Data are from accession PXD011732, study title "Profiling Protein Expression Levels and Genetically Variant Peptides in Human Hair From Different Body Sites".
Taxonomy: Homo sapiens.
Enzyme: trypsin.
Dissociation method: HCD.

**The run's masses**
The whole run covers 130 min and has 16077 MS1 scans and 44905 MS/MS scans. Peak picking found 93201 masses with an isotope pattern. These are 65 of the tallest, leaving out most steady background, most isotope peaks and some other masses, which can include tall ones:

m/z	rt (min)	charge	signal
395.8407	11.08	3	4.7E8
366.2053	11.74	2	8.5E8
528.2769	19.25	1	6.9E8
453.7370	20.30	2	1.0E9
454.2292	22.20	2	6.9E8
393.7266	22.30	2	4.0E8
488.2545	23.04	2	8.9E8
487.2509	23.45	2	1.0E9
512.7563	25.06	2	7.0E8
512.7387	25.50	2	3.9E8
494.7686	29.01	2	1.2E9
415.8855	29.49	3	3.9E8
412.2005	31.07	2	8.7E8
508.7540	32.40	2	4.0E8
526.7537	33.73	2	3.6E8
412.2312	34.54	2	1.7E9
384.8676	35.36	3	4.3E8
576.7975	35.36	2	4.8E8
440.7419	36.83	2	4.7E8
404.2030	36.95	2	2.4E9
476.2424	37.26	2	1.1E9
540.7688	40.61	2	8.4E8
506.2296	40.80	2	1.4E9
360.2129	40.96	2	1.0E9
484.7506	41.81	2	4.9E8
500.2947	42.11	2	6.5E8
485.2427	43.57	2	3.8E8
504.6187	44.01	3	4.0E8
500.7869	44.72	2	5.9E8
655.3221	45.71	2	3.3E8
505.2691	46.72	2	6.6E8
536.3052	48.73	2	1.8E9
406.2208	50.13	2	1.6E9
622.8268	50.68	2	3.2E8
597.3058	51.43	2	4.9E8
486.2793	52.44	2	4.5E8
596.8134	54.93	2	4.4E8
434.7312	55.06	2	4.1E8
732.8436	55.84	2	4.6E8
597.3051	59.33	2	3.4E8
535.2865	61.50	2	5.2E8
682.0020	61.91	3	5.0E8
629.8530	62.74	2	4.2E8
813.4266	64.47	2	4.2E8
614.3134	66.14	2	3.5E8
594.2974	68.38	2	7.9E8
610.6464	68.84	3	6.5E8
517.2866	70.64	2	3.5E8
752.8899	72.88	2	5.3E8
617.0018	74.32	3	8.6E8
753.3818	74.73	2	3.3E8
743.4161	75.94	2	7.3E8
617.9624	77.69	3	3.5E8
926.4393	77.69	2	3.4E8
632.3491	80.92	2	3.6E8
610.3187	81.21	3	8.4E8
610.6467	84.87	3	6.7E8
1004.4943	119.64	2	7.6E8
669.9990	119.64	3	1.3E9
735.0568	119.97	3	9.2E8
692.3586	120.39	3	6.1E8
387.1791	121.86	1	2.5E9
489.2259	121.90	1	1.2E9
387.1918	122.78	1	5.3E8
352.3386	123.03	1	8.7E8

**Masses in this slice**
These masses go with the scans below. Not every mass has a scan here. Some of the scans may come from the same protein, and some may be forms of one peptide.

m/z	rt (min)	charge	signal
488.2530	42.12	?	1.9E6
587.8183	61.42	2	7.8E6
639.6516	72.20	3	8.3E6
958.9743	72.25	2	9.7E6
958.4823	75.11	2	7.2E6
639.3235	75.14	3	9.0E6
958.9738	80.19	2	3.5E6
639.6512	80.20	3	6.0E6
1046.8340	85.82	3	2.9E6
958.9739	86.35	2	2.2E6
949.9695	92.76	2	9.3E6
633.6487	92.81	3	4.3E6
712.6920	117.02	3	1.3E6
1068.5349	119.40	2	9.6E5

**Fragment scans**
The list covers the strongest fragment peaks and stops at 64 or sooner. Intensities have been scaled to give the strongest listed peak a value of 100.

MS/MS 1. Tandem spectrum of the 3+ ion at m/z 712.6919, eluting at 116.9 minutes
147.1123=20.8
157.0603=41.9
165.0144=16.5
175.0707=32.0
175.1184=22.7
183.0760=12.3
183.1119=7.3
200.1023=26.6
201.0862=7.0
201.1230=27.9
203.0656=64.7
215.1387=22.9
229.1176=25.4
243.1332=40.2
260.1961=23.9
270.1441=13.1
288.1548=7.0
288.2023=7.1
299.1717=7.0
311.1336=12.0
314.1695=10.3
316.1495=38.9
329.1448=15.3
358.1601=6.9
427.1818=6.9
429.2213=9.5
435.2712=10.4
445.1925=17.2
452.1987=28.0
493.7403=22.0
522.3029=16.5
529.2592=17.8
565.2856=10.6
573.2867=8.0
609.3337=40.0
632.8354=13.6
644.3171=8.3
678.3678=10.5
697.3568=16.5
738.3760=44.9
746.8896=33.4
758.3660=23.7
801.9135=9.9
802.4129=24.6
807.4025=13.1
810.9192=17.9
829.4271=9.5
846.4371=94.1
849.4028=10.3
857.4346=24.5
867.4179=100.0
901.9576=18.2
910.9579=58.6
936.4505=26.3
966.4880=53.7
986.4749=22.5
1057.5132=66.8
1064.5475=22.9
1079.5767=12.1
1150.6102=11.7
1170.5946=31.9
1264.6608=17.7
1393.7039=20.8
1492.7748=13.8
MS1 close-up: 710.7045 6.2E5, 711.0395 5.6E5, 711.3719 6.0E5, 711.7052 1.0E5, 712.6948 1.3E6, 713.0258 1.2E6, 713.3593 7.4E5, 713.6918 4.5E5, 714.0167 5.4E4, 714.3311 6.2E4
Peak annotations: y1+ +R (175.1184), y2+ +L (288.2023), y3+ +F (435.2712), y4+ +S (522.3029), y5+ +S (609.3337), y6+ +E (738.3760), y7+ +E (867.4179), y8+ +V (966.4880), y9+ +L (1079.5767), y10+ +A (1150.6102), y13++ +NVE (746.8896), b5+ (573.2867), b6+ +A (644.3171), b7+ +N (758.3660), b8+ +V (857.4346), b8++ (429.2213), b9+ +E (986.4749), b9++ (493.7403), b10+ +A (1057.5132), b10++ (529.2592), b11+ +L (1170.5946), y7-H2O+ (849.4028), internal SS-H2O (157.0603), internal SS (175.0707), internal EA-H2O (183.0760), internal EA (201.0862), internal DL-CO (201.1230), internal SD (203.0656), internal LE-CO (215.1387), internal DL (229.1176), internal LE (243.1332), internal LEA (314.1695), internal SDL (316.1495), internal DLE (358.1601), internal SDLE (445.1925)
Interpretation: KSDLEANVEALVEESSFLR (90%)

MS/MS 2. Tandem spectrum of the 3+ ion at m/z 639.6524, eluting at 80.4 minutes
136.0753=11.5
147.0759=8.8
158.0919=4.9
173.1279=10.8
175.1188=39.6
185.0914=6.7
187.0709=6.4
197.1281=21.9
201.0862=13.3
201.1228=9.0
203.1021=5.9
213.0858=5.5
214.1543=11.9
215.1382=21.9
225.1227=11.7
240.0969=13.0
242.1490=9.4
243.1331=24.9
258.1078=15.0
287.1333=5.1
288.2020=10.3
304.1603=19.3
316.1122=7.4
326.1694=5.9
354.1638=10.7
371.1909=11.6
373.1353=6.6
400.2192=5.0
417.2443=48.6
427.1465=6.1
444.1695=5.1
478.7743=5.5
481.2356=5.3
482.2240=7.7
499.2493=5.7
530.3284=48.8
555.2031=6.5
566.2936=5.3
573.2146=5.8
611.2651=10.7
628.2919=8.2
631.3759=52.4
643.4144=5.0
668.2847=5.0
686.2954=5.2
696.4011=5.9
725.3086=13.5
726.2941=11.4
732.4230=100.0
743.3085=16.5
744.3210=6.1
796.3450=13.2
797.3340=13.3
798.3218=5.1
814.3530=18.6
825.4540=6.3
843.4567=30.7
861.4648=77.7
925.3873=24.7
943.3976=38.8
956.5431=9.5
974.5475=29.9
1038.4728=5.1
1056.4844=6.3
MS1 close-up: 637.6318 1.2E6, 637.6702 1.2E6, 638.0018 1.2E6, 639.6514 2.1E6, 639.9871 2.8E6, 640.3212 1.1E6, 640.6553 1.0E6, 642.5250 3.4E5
Peak annotations: y1+ +R (175.1188), y2+ +E (304.1603), y3+ +L (417.2443), y4+ +L (530.3284), y5+ +T (631.3759), y6+ +T (732.4230), y7+ +E (861.4648), y8+ +L (974.5475), b2+ +QL (242.1490), b3+ +E (371.1909), b4+ +Q (499.2493), b5+ +E (628.2919), b7+ +N[+0.9840]A (814.3530), b8+ +E (943.3976), b9+ +L (1056.4844), y1-NH3+ (158.0919), y2-NH3+ (287.1333), y3-NH3+ (400.2192), y7-H2O+ (843.4567), y8-H2O+ (956.5431), y8-H2O++ (478.7743), b2-NH3+ (225.1227), b3-NH3+ (354.1638), b4-H2O+ (481.2356), b4-NH3+ (482.2240), b5-NH3+ (611.2651), b6-H2O+ (725.3086), b6-NH3+ (726.2941), b7-H2O+ (796.3450), b7-NH3+ (797.3340), b8-H2O+ (925.3873), b9-H2O+ (1038.4728), a2+ (214.1543), internal TT-H2O (185.0914), internal N[+0.9840]A (187.0709), internal TL-H2O (197.1281), internal AE (201.0862), internal TT (203.1021), internal TL (215.1382), internal EQ-H2O (240.0969), internal LE (243.1331), internal EQ (258.1078), internal EN[+0.9840]A (316.1122), internal QEN[+0.9840] (373.1353), internal QEN[+0.9840]A (444.1695)
Interpretation: QLEQEN[+0.9840]AELETTLLER (99%)

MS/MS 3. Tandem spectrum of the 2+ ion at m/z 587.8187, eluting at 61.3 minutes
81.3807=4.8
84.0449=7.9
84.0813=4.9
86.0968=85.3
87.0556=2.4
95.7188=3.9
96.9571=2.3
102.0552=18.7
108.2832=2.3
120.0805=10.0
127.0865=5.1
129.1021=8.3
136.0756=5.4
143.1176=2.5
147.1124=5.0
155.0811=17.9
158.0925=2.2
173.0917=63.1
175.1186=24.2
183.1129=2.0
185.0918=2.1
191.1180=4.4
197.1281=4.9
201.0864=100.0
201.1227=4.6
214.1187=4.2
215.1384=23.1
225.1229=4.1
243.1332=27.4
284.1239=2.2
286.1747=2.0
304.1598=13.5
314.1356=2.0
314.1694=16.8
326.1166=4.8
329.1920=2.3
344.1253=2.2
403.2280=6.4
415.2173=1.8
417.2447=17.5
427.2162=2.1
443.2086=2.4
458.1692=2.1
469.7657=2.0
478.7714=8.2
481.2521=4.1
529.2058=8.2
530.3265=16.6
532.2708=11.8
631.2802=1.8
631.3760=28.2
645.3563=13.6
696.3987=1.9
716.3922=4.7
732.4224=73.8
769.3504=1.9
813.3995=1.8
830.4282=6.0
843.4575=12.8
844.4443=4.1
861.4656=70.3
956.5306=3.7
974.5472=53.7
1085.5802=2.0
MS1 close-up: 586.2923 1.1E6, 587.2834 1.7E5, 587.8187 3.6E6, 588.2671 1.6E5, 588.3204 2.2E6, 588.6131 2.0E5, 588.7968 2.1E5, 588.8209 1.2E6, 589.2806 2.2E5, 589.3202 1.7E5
Compared with scan 2, the neutral mass is about 742.31 Da lighter. Shared peaks include scan 2's y1+, y2+, y3+, y4+, y5+, y6+, y7+ and y8+. Shifted by that mass: scan 2's b8+ to 201.0864 (b2+ here), b9+ to 314.1694 (b3+ here).
Peak annotations: y1+ +R (175.1186), y2+ +E (304.1598), y3+ +L (417.2447), y4+ +L (530.3265), y5+ +T (631.3760), y6+ +T (732.4224), y7+ +E (861.4656), y8+ +L (974.5472), b2+ +AE (201.0864), b3+ +L (314.1694), b4+ +E (443.2086), y1-NH3+ (158.0925), y7-H2O+ (843.4575), y7-NH3+ (844.4443), y8-H2O+ (956.5306), y8-H2O++ (478.7714), y9-H2O+ (1085.5802), a2+ (173.0917), a3+ (286.1747), a4+ (415.2173), internal TL-H2O (197.1281), internal TL (215.1384), internal EL-H2O (225.1229), internal EL (243.1332), immonium E-H2O (84.0449), immonium L/I (86.0968), immonium E (102.0552)
Interpretation: AELETTLLER (99%)

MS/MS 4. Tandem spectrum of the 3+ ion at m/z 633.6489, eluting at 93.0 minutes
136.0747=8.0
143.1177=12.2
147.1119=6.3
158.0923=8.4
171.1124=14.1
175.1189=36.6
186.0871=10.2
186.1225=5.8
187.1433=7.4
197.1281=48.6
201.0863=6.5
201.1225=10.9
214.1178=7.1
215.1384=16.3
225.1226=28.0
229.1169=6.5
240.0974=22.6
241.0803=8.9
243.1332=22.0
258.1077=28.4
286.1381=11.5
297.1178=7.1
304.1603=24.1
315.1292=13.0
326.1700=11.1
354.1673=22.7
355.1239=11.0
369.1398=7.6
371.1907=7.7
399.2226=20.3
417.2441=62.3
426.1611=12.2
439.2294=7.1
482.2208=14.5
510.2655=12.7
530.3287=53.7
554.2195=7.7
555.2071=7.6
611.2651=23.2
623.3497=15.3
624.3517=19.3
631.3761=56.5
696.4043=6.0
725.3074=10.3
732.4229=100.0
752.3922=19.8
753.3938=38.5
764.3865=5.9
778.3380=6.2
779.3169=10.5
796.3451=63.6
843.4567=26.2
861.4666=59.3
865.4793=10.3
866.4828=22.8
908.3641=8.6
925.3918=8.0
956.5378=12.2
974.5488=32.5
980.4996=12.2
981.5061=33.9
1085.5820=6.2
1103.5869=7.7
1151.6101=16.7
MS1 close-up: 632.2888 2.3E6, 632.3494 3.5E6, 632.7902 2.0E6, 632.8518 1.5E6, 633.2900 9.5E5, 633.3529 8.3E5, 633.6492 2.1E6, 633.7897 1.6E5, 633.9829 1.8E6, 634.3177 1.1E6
Compared with scan 2, the neutral mass is about 18.01 Da lighter. Shared peaks include scan 2's y1+, y2+, y3+, y4+, y5+, y6+, y7+ and y8+. Moved by the same mass: that scan's b7+ to 796.3451, b8+ to 925.3918.
Peak annotations: y1+ +R (175.1189), y2+ +E (304.1603), y3+ +L (417.2441), y4+ +L (530.3287), y5+ +T (631.3761), y6+ +T (732.4229), y7+ +E (861.4666), y8+ +L (974.5488), y9+ +E (1103.5869), b2+ +[-17.0265]-QL (225.1226), b3+ +E (354.1673), b4+ +Q (482.2208), b5+ +E (611.2651), b6+ +N (725.3074), b7+ +A (796.3451), b8+ +E (925.3918), y1-NH3+ (158.0923), y7-H2O+ (843.4567), y8-H2O+ (956.5378), y9-H2O+ (1085.5820), y13-H2O++ (764.3865), b7-H2O+ (778.3380), b7-NH3+ (779.3169), b8-NH3+ (908.3641), a2+ (197.1281), a3+ (326.1700), internal NA (186.0871), internal TL-CO (187.1433), internal AE (201.0863), internal TL (215.1384), internal EQ-H2O (240.0974), internal LE (243.1332), internal EQ (258.1077), internal ENA-H2O (297.1178), internal ENA (315.1292), internal LEQ (371.1907)
Interpretation: [-17.0265]-QLEQENAELETTLLER (99%)
Probable second peptide in the scan: LGLDIEIATYR/2 at m/z 632.35, with b2+ (171.1124), b4+ (399.2226), y3+ (439.2294), y4+ (510.2655), y5+ (623.3497), y6+ (752.3922), y7+ (865.4793), y8+ (980.4996)

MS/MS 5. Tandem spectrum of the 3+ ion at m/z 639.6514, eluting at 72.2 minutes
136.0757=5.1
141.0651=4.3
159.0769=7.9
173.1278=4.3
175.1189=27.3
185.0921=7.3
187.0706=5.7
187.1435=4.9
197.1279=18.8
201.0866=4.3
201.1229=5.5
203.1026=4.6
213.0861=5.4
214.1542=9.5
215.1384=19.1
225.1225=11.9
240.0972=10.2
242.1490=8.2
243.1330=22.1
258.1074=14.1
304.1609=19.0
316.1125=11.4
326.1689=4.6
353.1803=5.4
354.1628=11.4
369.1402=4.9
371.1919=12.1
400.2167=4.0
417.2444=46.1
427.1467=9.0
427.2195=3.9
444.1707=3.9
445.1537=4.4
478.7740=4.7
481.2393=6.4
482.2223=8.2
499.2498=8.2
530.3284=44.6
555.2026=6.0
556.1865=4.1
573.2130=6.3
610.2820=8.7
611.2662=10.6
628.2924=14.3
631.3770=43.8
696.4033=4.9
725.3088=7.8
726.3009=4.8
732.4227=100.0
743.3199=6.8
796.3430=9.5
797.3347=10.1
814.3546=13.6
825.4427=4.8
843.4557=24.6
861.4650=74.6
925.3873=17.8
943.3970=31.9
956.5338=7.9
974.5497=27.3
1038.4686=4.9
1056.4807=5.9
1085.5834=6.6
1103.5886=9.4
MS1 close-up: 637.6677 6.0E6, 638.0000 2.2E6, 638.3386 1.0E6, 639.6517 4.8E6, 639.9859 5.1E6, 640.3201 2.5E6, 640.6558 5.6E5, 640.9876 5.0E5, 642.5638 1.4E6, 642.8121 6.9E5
The same precursor as scan 2, but 8 min earlier. The peaks in common include scan 2's y1+, y2+, y3+, y4+, y5+, y6+, y7+ and y8+.
Peak annotations: y1+ +R (175.1189), y2+ +E (304.1609), y3+ +L (417.2444), y4+ +L (530.3284), y5+ +T (631.3770), y6+ +T (732.4227), y7+ +E (861.4650), y8+ +L (974.5497), y9+ +E (1103.5886), b2+ +QL (242.1490), b3+ +E (371.1919), b4+ +Q (499.2498), b5+ +E (628.2924), b6+ +N[+0.9840] (743.3199), b7+ +A (814.3546), b8+ +E (943.3970), b9+ +L (1056.4807), y3-NH3+ (400.2167), y7-H2O+ (843.4557), y8-H2O+ (956.5338), y8-H2O++ (478.7740), y9-H2O+ (1085.5834), b2-NH3+ (225.1225), b3-H2O+ (353.1803), b3-NH3+ (354.1628), b4-H2O+ (481.2393), b4-NH3+ (482.2223), b5-H2O+ (610.2820), b5-NH3+ (611.2662), b6-H2O+ (725.3088), b7-H2O+ (796.3430), b7-NH3+ (797.3347), b8-H2O+ (925.3873), b9-H2O+ (1038.4686), a2+ (214.1542), internal N[+0.9840]A-CO (159.0769), internal TT-H2O (185.0921), internal N[+0.9840]A (187.0706), internal TL-CO (187.1435), internal TL-H2O (197.1279), internal AE (201.0866), internal TT (203.1026), internal TL (215.1384), internal EQ-H2O (240.0972), internal LE (243.1330), internal EQ (258.1074), internal EN[+0.9840]A (316.1125), internal QEN[+0.9840]A (444.1707), internal EN[+0.9840]AE (445.1537)
Interpretation: QLEQEN[+0.9840]AELETTLLER (99%)

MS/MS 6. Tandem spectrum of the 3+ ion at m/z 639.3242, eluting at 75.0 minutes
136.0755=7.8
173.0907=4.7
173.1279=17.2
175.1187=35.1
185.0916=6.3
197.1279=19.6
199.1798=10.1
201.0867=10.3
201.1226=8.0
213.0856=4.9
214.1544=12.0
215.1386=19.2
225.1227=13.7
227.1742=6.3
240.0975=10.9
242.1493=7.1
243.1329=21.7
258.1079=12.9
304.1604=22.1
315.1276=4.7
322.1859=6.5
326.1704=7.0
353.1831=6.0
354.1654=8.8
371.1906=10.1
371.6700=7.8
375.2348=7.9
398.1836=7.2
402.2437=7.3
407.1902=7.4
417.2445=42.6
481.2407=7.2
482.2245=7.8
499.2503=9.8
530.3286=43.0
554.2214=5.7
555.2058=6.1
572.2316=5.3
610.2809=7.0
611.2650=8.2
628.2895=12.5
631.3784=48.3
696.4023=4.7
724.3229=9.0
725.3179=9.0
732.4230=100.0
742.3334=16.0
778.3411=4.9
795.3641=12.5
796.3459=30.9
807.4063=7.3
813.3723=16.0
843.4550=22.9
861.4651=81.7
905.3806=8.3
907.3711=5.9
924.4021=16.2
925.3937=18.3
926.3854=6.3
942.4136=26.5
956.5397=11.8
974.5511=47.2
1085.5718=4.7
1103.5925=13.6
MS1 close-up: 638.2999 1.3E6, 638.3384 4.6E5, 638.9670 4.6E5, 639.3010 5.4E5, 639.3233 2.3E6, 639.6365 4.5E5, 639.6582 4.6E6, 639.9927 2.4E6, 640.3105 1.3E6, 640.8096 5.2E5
Compared with scan 5, the neutral mass is about 0.98 Da lighter. The peaks in common include that scan's y2+, y3+, y4+, y5+, y6+, y7+, y8+ and y9+. Moved by the same mass: scan 5's b6+ to 742.3334, b7+ to 813.3723, b8+ to 942.4136.
Peak annotations: y1+ +R (175.1187), y2+ +E (304.1604), y3+ +L (417.2445), y4+ +L (530.3286), y5+ +T (631.3784), y6+ +T (732.4230), y7+ +E (861.4651), y8+ +L (974.5511), y9+ +E (1103.5925), b2+ +QL (242.1493), b3+ +E (371.1906), b4+ +Q (499.2503), b5+ +E (628.2895), b6+ +N (742.3334), b7+ +A (813.3723), b8+ +E (942.4136), y7-H2O+ (843.4550), y8-H2O+ (956.5397), y9-H2O+ (1085.5718), b2-NH3+ (225.1227), b3-H2O+ (353.1831), b3-NH3+ (354.1654), b4-H2O+ (481.2407), b4-NH3+ (482.2245), b5-H2O+ (610.2809), b5-NH3+ (611.2650), b6-H2O+ (724.3229), b7-H2O+ (795.3641), b7-NH3+ (796.3459), b8-H2O+ (924.4021), b8-NH3+ (925.3937), a2+ (214.1544), internal AE-CO (173.0907), internal TL-H2O (197.1279), internal LL-CO (199.1798), internal AE (201.0867), internal TL (215.1386), internal LL (227.1742), internal EQ-H2O (240.0975), internal LE (243.1329), internal EQ (258.1079), internal ENA (315.1276)
Interpretation: QLEQENAELETTLLER (99%)

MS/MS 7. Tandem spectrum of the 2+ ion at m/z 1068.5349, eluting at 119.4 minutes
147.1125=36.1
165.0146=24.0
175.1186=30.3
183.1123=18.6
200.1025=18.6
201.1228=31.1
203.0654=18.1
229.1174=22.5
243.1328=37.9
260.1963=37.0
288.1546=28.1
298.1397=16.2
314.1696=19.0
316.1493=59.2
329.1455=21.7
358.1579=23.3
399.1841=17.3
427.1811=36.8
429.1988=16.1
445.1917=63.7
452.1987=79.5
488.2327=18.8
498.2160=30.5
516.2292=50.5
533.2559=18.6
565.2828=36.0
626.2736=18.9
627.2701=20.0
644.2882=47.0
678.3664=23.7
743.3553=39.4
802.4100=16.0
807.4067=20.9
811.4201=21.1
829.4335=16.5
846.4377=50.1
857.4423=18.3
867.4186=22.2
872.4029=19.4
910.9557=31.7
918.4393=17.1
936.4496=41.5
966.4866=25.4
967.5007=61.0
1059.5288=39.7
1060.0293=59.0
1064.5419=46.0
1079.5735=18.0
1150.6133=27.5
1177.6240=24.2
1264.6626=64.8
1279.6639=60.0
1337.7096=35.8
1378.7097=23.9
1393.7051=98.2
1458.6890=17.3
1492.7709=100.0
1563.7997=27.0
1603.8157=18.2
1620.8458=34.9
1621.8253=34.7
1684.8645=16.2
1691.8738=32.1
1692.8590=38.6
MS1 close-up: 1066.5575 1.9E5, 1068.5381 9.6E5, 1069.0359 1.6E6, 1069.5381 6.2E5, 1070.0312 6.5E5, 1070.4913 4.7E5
Peak annotations: y1+ +K (147.1125), y2+ +L (260.1963), y7+ (867.4186), y8+ +V (966.4866), y9+ +L (1079.5735), y10+ +A (1150.6133), y11+ +E (1279.6639), y12+ +V (1378.7097), y13+ +N (1492.7709), y14+ +A (1563.7997), y15+ +E (1692.8590), b8+ (857.4423), precursor-H2O++ (1059.5288), precursor-NH3++ (1060.0293), internal DLEA (429.1988)
Interpretation: KSDLEANVEALVEESN[+0.9840]FLK (55%); alternatively KSDLEANVEALVEESSFLR (20%)
More than one peptide fits the precursor and some of the fragments.

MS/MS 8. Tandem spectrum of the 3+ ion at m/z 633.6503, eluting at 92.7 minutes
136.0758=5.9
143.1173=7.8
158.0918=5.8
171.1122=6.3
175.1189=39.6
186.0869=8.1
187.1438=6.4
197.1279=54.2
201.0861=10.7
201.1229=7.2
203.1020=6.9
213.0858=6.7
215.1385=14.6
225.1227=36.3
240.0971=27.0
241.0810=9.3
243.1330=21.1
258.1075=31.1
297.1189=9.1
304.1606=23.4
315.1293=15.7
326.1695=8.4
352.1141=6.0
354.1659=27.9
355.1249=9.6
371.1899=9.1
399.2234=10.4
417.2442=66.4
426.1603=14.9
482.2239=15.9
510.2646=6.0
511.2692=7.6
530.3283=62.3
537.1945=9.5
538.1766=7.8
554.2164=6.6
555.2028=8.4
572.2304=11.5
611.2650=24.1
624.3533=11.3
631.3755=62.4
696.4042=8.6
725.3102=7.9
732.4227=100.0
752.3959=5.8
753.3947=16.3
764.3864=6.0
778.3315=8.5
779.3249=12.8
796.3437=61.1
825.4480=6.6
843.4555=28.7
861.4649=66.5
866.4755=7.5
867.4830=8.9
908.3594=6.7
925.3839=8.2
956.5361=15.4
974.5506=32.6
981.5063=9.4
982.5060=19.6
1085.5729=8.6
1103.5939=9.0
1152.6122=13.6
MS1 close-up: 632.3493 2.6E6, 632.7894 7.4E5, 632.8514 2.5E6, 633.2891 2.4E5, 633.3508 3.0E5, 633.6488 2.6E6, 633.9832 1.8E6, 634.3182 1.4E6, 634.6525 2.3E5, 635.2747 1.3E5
The same precursor as scan 4 and at about the same time. The peaks in common include scan 4's y2+, y3+, y4+, y5+, y6+, y7+, y8+ and y9+.
Peak annotations: y1+ +R (175.1189), y2+ +E (304.1606), y3+ +L (417.2442), y4+ +L (530.3283), y5+ +T (631.3755), y6+ +T (732.4227), y7+ +E (861.4649), y8+ +L (974.5506), y9+ +E (1103.5939), b2+ +[-17.0265]-QL (225.1227), b3+ +E (354.1659), b4+ +Q (482.2239), b5+ +E (611.2650), b6+ +N (725.3102), b7+ +A (796.3437), b8+ +E (925.3839), y1-NH3+ (158.0918), y7-H2O+ (843.4555), y8-H2O+ (956.5361), y9-H2O+ (1085.5729), y13-H2O++ (764.3864), b7-H2O+ (778.3315), b7-NH3+ (779.3249), b8-NH3+ (908.3594), a2+ (197.1279), a3+ (326.1695), internal NA (186.0869), internal TL-CO (187.1438), internal AE (201.0861), internal TT (203.1020), internal TL (215.1385), internal EQ-H2O (240.0971), internal LE (243.1330), internal EQ (258.1075), internal ENA-H2O (297.1189), internal ENA (315.1293), internal LEQ (371.1899)
Interpretation: [-17.0265]-QLEQENAELETTLLER (99%)

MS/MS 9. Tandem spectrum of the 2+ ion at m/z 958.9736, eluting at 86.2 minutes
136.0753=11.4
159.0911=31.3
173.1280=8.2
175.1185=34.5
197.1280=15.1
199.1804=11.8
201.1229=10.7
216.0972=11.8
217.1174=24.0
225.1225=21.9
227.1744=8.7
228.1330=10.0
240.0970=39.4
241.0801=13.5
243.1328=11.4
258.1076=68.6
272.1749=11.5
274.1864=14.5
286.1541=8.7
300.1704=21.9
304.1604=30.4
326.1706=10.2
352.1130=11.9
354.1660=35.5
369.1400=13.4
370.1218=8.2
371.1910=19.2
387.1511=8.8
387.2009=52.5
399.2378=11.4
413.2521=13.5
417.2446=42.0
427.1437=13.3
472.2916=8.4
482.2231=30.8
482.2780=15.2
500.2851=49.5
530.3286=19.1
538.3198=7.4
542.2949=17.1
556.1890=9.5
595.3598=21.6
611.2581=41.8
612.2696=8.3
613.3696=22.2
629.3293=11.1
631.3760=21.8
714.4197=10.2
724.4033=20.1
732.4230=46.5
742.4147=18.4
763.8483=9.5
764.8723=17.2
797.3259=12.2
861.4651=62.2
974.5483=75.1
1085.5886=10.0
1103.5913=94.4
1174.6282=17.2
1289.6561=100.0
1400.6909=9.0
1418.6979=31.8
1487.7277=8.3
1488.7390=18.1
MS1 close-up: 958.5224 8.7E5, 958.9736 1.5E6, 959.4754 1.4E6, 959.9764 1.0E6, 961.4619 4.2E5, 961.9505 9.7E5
Same neutral mass as scan 5, at another charge, but 14 min later. The peaks in common include that scan's y2+, y3+, y4+, y5+, y6+, y7+, y8+ and y9+.
Peak annotations: y1+ +R (175.1185), y2+ +E (304.1604), y3+ +L (417.2446), y4+ +L (530.3286), y5+ +T (631.3760), y6+ +T (732.4230), y7+ +E (861.4651), y8+ +L (974.5483), y9+ +E (1103.5913), y10+ +A (1174.6282), y11+ +N[+0.9840] (1289.6561), y12+ +E (1418.6979), b3+ +QLE (371.1910), y3-H2O+ (399.2378), y5-H2O+ (613.3696), y6-H2O+ (714.4197), y9-H2O+ (1085.5886), y12-H2O+ (1400.6909), y13-H2O++ (764.8723), b2-NH3+ (225.1225), b3-NH3+ (354.1660), b4-NH3+ (482.2231), b7-NH3+ (797.3259), internal LL-CO (199.1804), internal LL (227.1744), internal EQ-H2O (240.0970), internal LE (243.1328), internal EQ (258.1076), internal EQE-H2O (369.1400), internal EQE (387.1511)
Interpretation: QLEQEN[+0.9840]AELETTLLER (90%); alternatively QELQEN[+0.9840]AELETTLLER (10%)
These differ by one swap of neighbours.

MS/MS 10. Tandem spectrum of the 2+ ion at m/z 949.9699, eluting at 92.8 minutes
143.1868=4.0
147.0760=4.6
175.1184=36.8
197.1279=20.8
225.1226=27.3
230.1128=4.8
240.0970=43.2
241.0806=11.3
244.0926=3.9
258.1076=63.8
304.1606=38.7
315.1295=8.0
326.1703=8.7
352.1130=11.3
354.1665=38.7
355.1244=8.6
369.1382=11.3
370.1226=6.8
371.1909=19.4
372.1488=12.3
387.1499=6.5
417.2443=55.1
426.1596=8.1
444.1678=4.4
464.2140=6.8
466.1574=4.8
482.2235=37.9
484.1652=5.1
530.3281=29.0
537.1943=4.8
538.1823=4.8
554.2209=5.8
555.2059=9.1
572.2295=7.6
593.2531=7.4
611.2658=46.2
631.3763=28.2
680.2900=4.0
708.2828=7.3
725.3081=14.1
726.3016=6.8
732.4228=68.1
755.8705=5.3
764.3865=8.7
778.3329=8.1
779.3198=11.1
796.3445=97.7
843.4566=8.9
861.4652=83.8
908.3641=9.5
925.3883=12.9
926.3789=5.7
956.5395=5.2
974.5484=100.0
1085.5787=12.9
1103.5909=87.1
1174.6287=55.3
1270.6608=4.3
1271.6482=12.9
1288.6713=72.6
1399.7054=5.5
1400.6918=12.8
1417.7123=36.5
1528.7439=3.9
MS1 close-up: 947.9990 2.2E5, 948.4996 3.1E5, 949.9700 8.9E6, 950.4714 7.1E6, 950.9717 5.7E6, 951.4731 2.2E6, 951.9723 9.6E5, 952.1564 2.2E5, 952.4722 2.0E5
Same neutral mass as scan 4, at another charge and at about the same time. Shared peaks include that scan's y2+, y3+, y4+, y5+, y6+, y7+, y8+ and y9+.
Peak annotations: y1+ +R (175.1184), y2+ +E (304.1606), y3+ +L (417.2443), y4+ +L (530.3281), y5+ +T (631.3763), y6+ +T (732.4228), y7+ +E (861.4652), y8+ +L (974.5484), y9+ +E (1103.5909), y10+ +A (1174.6287), y11+ +N (1288.6713), y12+ +E (1417.7123), b2+ +[-17.0265]-QL (225.1226), b3+ +E (354.1665), b4+ +Q (482.2235), b5+ +E (611.2658), b6+ +N (725.3081), b7+ +A (796.3445), b8+ +E (925.3883), y7-H2O+ (843.4566), y8-H2O+ (956.5395), y9-H2O+ (1085.5787), y11-H2O+ (1270.6608), y11-NH3+ (1271.6482), y12-H2O+ (1399.7054), y12-NH3+ (1400.6918), y13-NH3+ (1528.7439), y13-H2O++ (764.3865), b4-H2O+ (464.2140), b5-H2O+ (593.2531), b6-NH3+ (708.2828), b7-H2O+ (778.3329), b7-NH3+ (779.3198), b8-NH3+ (908.3641), a2+ (197.1279), a3+ (326.1703), internal EQ-CO (230.1128), internal EQ-H2O (240.0970), internal EN (244.0926), internal EQ (258.1076), internal ENA (315.1295), internal EQE-H2O (369.1382), internal LEQ (371.1909), internal QEN (372.1488), internal EQE (387.1499), internal ENAE (444.1678)
Interpretation: [-17.0265]-QLEQENAELETTLLER (99%)

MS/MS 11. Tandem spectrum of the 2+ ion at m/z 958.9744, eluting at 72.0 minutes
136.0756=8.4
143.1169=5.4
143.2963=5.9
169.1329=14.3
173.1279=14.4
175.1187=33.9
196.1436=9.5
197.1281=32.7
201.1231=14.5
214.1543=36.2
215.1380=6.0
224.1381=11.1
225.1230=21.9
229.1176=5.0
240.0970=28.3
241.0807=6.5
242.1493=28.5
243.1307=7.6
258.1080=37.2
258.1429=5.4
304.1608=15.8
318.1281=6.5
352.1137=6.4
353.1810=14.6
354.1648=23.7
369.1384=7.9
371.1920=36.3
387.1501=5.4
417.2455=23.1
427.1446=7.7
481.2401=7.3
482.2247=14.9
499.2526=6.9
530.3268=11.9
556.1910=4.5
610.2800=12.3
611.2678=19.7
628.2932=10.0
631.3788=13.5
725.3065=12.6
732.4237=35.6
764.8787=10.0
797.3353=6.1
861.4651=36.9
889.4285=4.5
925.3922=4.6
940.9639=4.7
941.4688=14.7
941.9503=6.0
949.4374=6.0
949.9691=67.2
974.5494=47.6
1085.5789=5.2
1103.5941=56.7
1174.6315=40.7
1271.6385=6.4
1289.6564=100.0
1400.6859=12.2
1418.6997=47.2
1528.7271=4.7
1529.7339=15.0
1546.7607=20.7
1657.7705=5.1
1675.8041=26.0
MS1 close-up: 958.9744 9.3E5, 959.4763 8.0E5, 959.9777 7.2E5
The same neutral mass as scan 2, in a different charge state, but 8 min earlier. Shared peaks include that scan's y1+, y2+, y3+, y4+, y5+, y6+, y7+ and y8+.
Peak annotations: y1+ +R (175.1187), y2+ +E (304.1608), y3+ +L (417.2455), y4+ +L (530.3268), y5+ +T (631.3788), y6+ +T (732.4237), y7+ +E (861.4651), y8+ +L (974.5494), y9+ +E (1103.5941), y10+ +A (1174.6315), y11+ +N[+0.9840] (1289.6564), y12+ +E (1418.6997), y13+ +Q (1546.7607), y14+ +E (1675.8041), b2+ +QL (242.1493), b3+ +E (371.1920), b4+ +Q (499.2526), b5+ +E (628.2932), y9-H2O+ (1085.5789), y11-H2O+ (1271.6385), y12-H2O+ (1400.6859), y13-NH3+ (1529.7339), y13-H2O++ (764.8787), b2-H2O+ (224.1381), b2-NH3+ (225.1230), b3-H2O+ (353.1810), b3-NH3+ (354.1648), b4-H2O+ (481.2401), b4-NH3+ (482.2247), b5-H2O+ (610.2800), b5-NH3+ (611.2678), b6-H2O+ (725.3065), b7-NH3+ (797.3353), b8-H2O+ (925.3922), a2+ (214.1543), precursor-H2O++ (949.9691), internal TL-H2O (197.1281), internal TL (215.1380), internal EQ-H2O (240.0970), internal EQ (258.1080), internal EQE-H2O (369.1384), internal EQE (387.1501)
Interpretation: QLEQEN[+0.9840]AELETTLLER (99%)

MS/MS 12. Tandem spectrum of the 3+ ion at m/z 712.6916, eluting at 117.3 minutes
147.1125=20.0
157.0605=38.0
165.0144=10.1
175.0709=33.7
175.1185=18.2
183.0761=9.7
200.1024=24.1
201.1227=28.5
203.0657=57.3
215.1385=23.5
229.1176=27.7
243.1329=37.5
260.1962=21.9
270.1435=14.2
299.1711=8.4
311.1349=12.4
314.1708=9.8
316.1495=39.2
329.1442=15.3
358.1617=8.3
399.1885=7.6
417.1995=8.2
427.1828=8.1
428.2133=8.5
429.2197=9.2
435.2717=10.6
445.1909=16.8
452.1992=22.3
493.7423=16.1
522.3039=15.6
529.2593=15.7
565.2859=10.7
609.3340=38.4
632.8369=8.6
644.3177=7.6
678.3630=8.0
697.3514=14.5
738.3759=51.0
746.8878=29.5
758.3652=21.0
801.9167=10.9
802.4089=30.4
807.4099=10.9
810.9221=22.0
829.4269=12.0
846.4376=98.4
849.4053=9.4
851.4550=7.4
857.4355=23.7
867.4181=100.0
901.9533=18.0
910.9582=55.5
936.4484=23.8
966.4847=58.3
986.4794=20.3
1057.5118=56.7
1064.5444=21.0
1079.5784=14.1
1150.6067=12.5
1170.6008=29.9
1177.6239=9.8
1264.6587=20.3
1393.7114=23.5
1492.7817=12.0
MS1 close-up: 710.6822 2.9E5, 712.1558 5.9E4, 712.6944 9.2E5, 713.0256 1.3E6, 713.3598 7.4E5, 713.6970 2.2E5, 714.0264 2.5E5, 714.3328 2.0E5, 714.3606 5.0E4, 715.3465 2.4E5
Same precursor as scan 1 and at about the same time. Recurring here: that scan's y4+, y5+, y6+, y7+, y8+, y9+, y10+ and y13++.
Peak annotations: y1+ +R (175.1185), y3+ +FL (435.2717), y4+ +S (522.3039), y5+ +S (609.3340), y6+ +E (738.3759), y7+ +E (867.4181), y8+ +V (966.4847), y9+ +L (1079.5784), y10+ +A (1150.6067), y13++ +NVE (746.8878), b6+ (644.3177), b7+ +N (758.3652), b8+ +V (857.4355), b8++ (429.2197), b9+ +E (986.4794), b9++ (493.7423), b10+ +A (1057.5118), b10++ (529.2593), b11+ +L (1170.6008), y7-H2O+ (849.4053), internal LEA (314.1708), internal SDL (316.1495), internal DLE (358.1617), internal LEAN (428.2133), internal SDLE (445.1909)
Interpretation: KSDLEANVEALVEESSFLR (90%)

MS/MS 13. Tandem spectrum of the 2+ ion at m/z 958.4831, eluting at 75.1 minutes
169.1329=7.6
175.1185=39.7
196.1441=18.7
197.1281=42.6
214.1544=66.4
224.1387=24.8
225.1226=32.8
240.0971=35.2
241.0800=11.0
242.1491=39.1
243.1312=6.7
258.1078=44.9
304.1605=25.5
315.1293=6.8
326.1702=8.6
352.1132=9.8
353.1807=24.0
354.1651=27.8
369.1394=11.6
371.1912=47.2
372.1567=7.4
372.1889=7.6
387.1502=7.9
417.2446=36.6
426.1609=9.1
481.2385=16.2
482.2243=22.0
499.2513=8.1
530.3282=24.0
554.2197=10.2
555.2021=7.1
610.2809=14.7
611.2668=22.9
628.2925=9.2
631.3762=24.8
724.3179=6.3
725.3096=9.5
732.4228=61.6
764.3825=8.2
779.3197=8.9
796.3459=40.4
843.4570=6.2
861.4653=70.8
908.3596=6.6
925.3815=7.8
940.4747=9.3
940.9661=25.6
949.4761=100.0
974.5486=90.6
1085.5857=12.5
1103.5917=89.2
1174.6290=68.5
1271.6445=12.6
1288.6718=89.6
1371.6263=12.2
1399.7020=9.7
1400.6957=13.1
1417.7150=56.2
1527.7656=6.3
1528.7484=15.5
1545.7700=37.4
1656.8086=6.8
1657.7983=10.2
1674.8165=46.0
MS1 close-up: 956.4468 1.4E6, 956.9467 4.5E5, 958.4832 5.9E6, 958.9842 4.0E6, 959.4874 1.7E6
Same neutral mass as scan 6, in a different charge state and at about the same time. Recurring here: scan 6's y2+, y3+, y4+, y5+, y6+, y7+, y8+ and y9+.
Peak annotations: y1+ +R (175.1185), y2+ +E (304.1605), y3+ +L (417.2446), y4+ +L (530.3282), y5+ +T (631.3762), y6+ +T (732.4228), y7+ +E (861.4653), y8+ +L (974.5486), y9+ +E (1103.5917), y10+ +A (1174.6290), y11+ +N (1288.6718), y12+ +E (1417.7150), y13+ +Q (1545.7700), y14+ +E (1674.8165), b2+ +QL (242.1491), b3+ +E (371.1912), b4+ +Q (499.2513), b5+ +E (628.2925), y7-H2O+ (843.4570), y9-H2O+ (1085.5857), y11-NH3+ (1271.6445), y12-H2O+ (1399.7020), y12-NH3+ (1400.6957), y13-H2O+ (1527.7656), y13-NH3+ (1528.7484), y13-H2O++ (764.3825), y14-H2O+ (1656.8086), y14-NH3+ (1657.7983), b2-H2O+ (224.1387), b2-NH3+ (225.1226), b3-H2O+ (353.1807), b3-NH3+ (354.1651), b4-H2O+ (481.2385), b4-NH3+ (482.2243), b5-H2O+ (610.2809), b5-NH3+ (611.2668), b6-H2O+ (724.3179), b6-NH3+ (725.3096), b7-NH3+ (796.3459), b8-NH3+ (925.3815), a2+ (214.1544), precursor-H2O++ (949.4761), internal EQ-H2O (240.0971), internal LE (243.1312), internal EQ (258.1078), internal ENA (315.1293), internal EQE-H2O (369.1394), internal EQE (387.1502)
Interpretation: QLEQENAELETTLLER (99%)

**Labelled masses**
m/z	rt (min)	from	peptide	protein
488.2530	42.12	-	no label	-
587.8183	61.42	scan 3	AELETTLLER	KRT37 (or a close relative)
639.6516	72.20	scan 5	QLEQEN[+0.9840]AELETTLLER	KRT37 (or a close relative)
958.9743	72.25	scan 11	QLEQEN[+0.9840]AELETTLLER	KRT37 (or a close relative)
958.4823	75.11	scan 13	QLEQENAELETTLLER	KRT37 (or a close relative)
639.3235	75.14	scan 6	QLEQENAELETTLLER	KRT37 (or a close relative)
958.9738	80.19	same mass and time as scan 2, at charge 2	QLEQEN[+0.9840]AELETTLLER	KRT37 (or a close relative)
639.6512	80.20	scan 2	QLEQEN[+0.9840]AELETTLLER	KRT37 (or a close relative)
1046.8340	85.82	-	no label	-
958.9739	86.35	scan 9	QLEQEN[+0.9840]AELETTLLER	KRT37 (or a close relative)
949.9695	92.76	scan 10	[-17.0265]-QLEQENAELETTLLER	KRT37 (or a close relative)
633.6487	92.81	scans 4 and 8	[-17.0265]-QLEQENAELETTLLER	KRT37 (or a close relative)
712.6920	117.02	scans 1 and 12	KSDLEANVEALVEESSFLR	KRT85 (or a close relative)
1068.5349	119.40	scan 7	KSDLEANVEALVEESN[+0.9840]FLK (uncertain)	-

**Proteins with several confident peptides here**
- Scans 2, 3, 4, 5, 6, 8, 9, 10, 11 and 13: 2 peptides of Keratin, type I cuticular Ha7 (KRT37, O76014). These scans cover residues 124-139 of its 449 residues.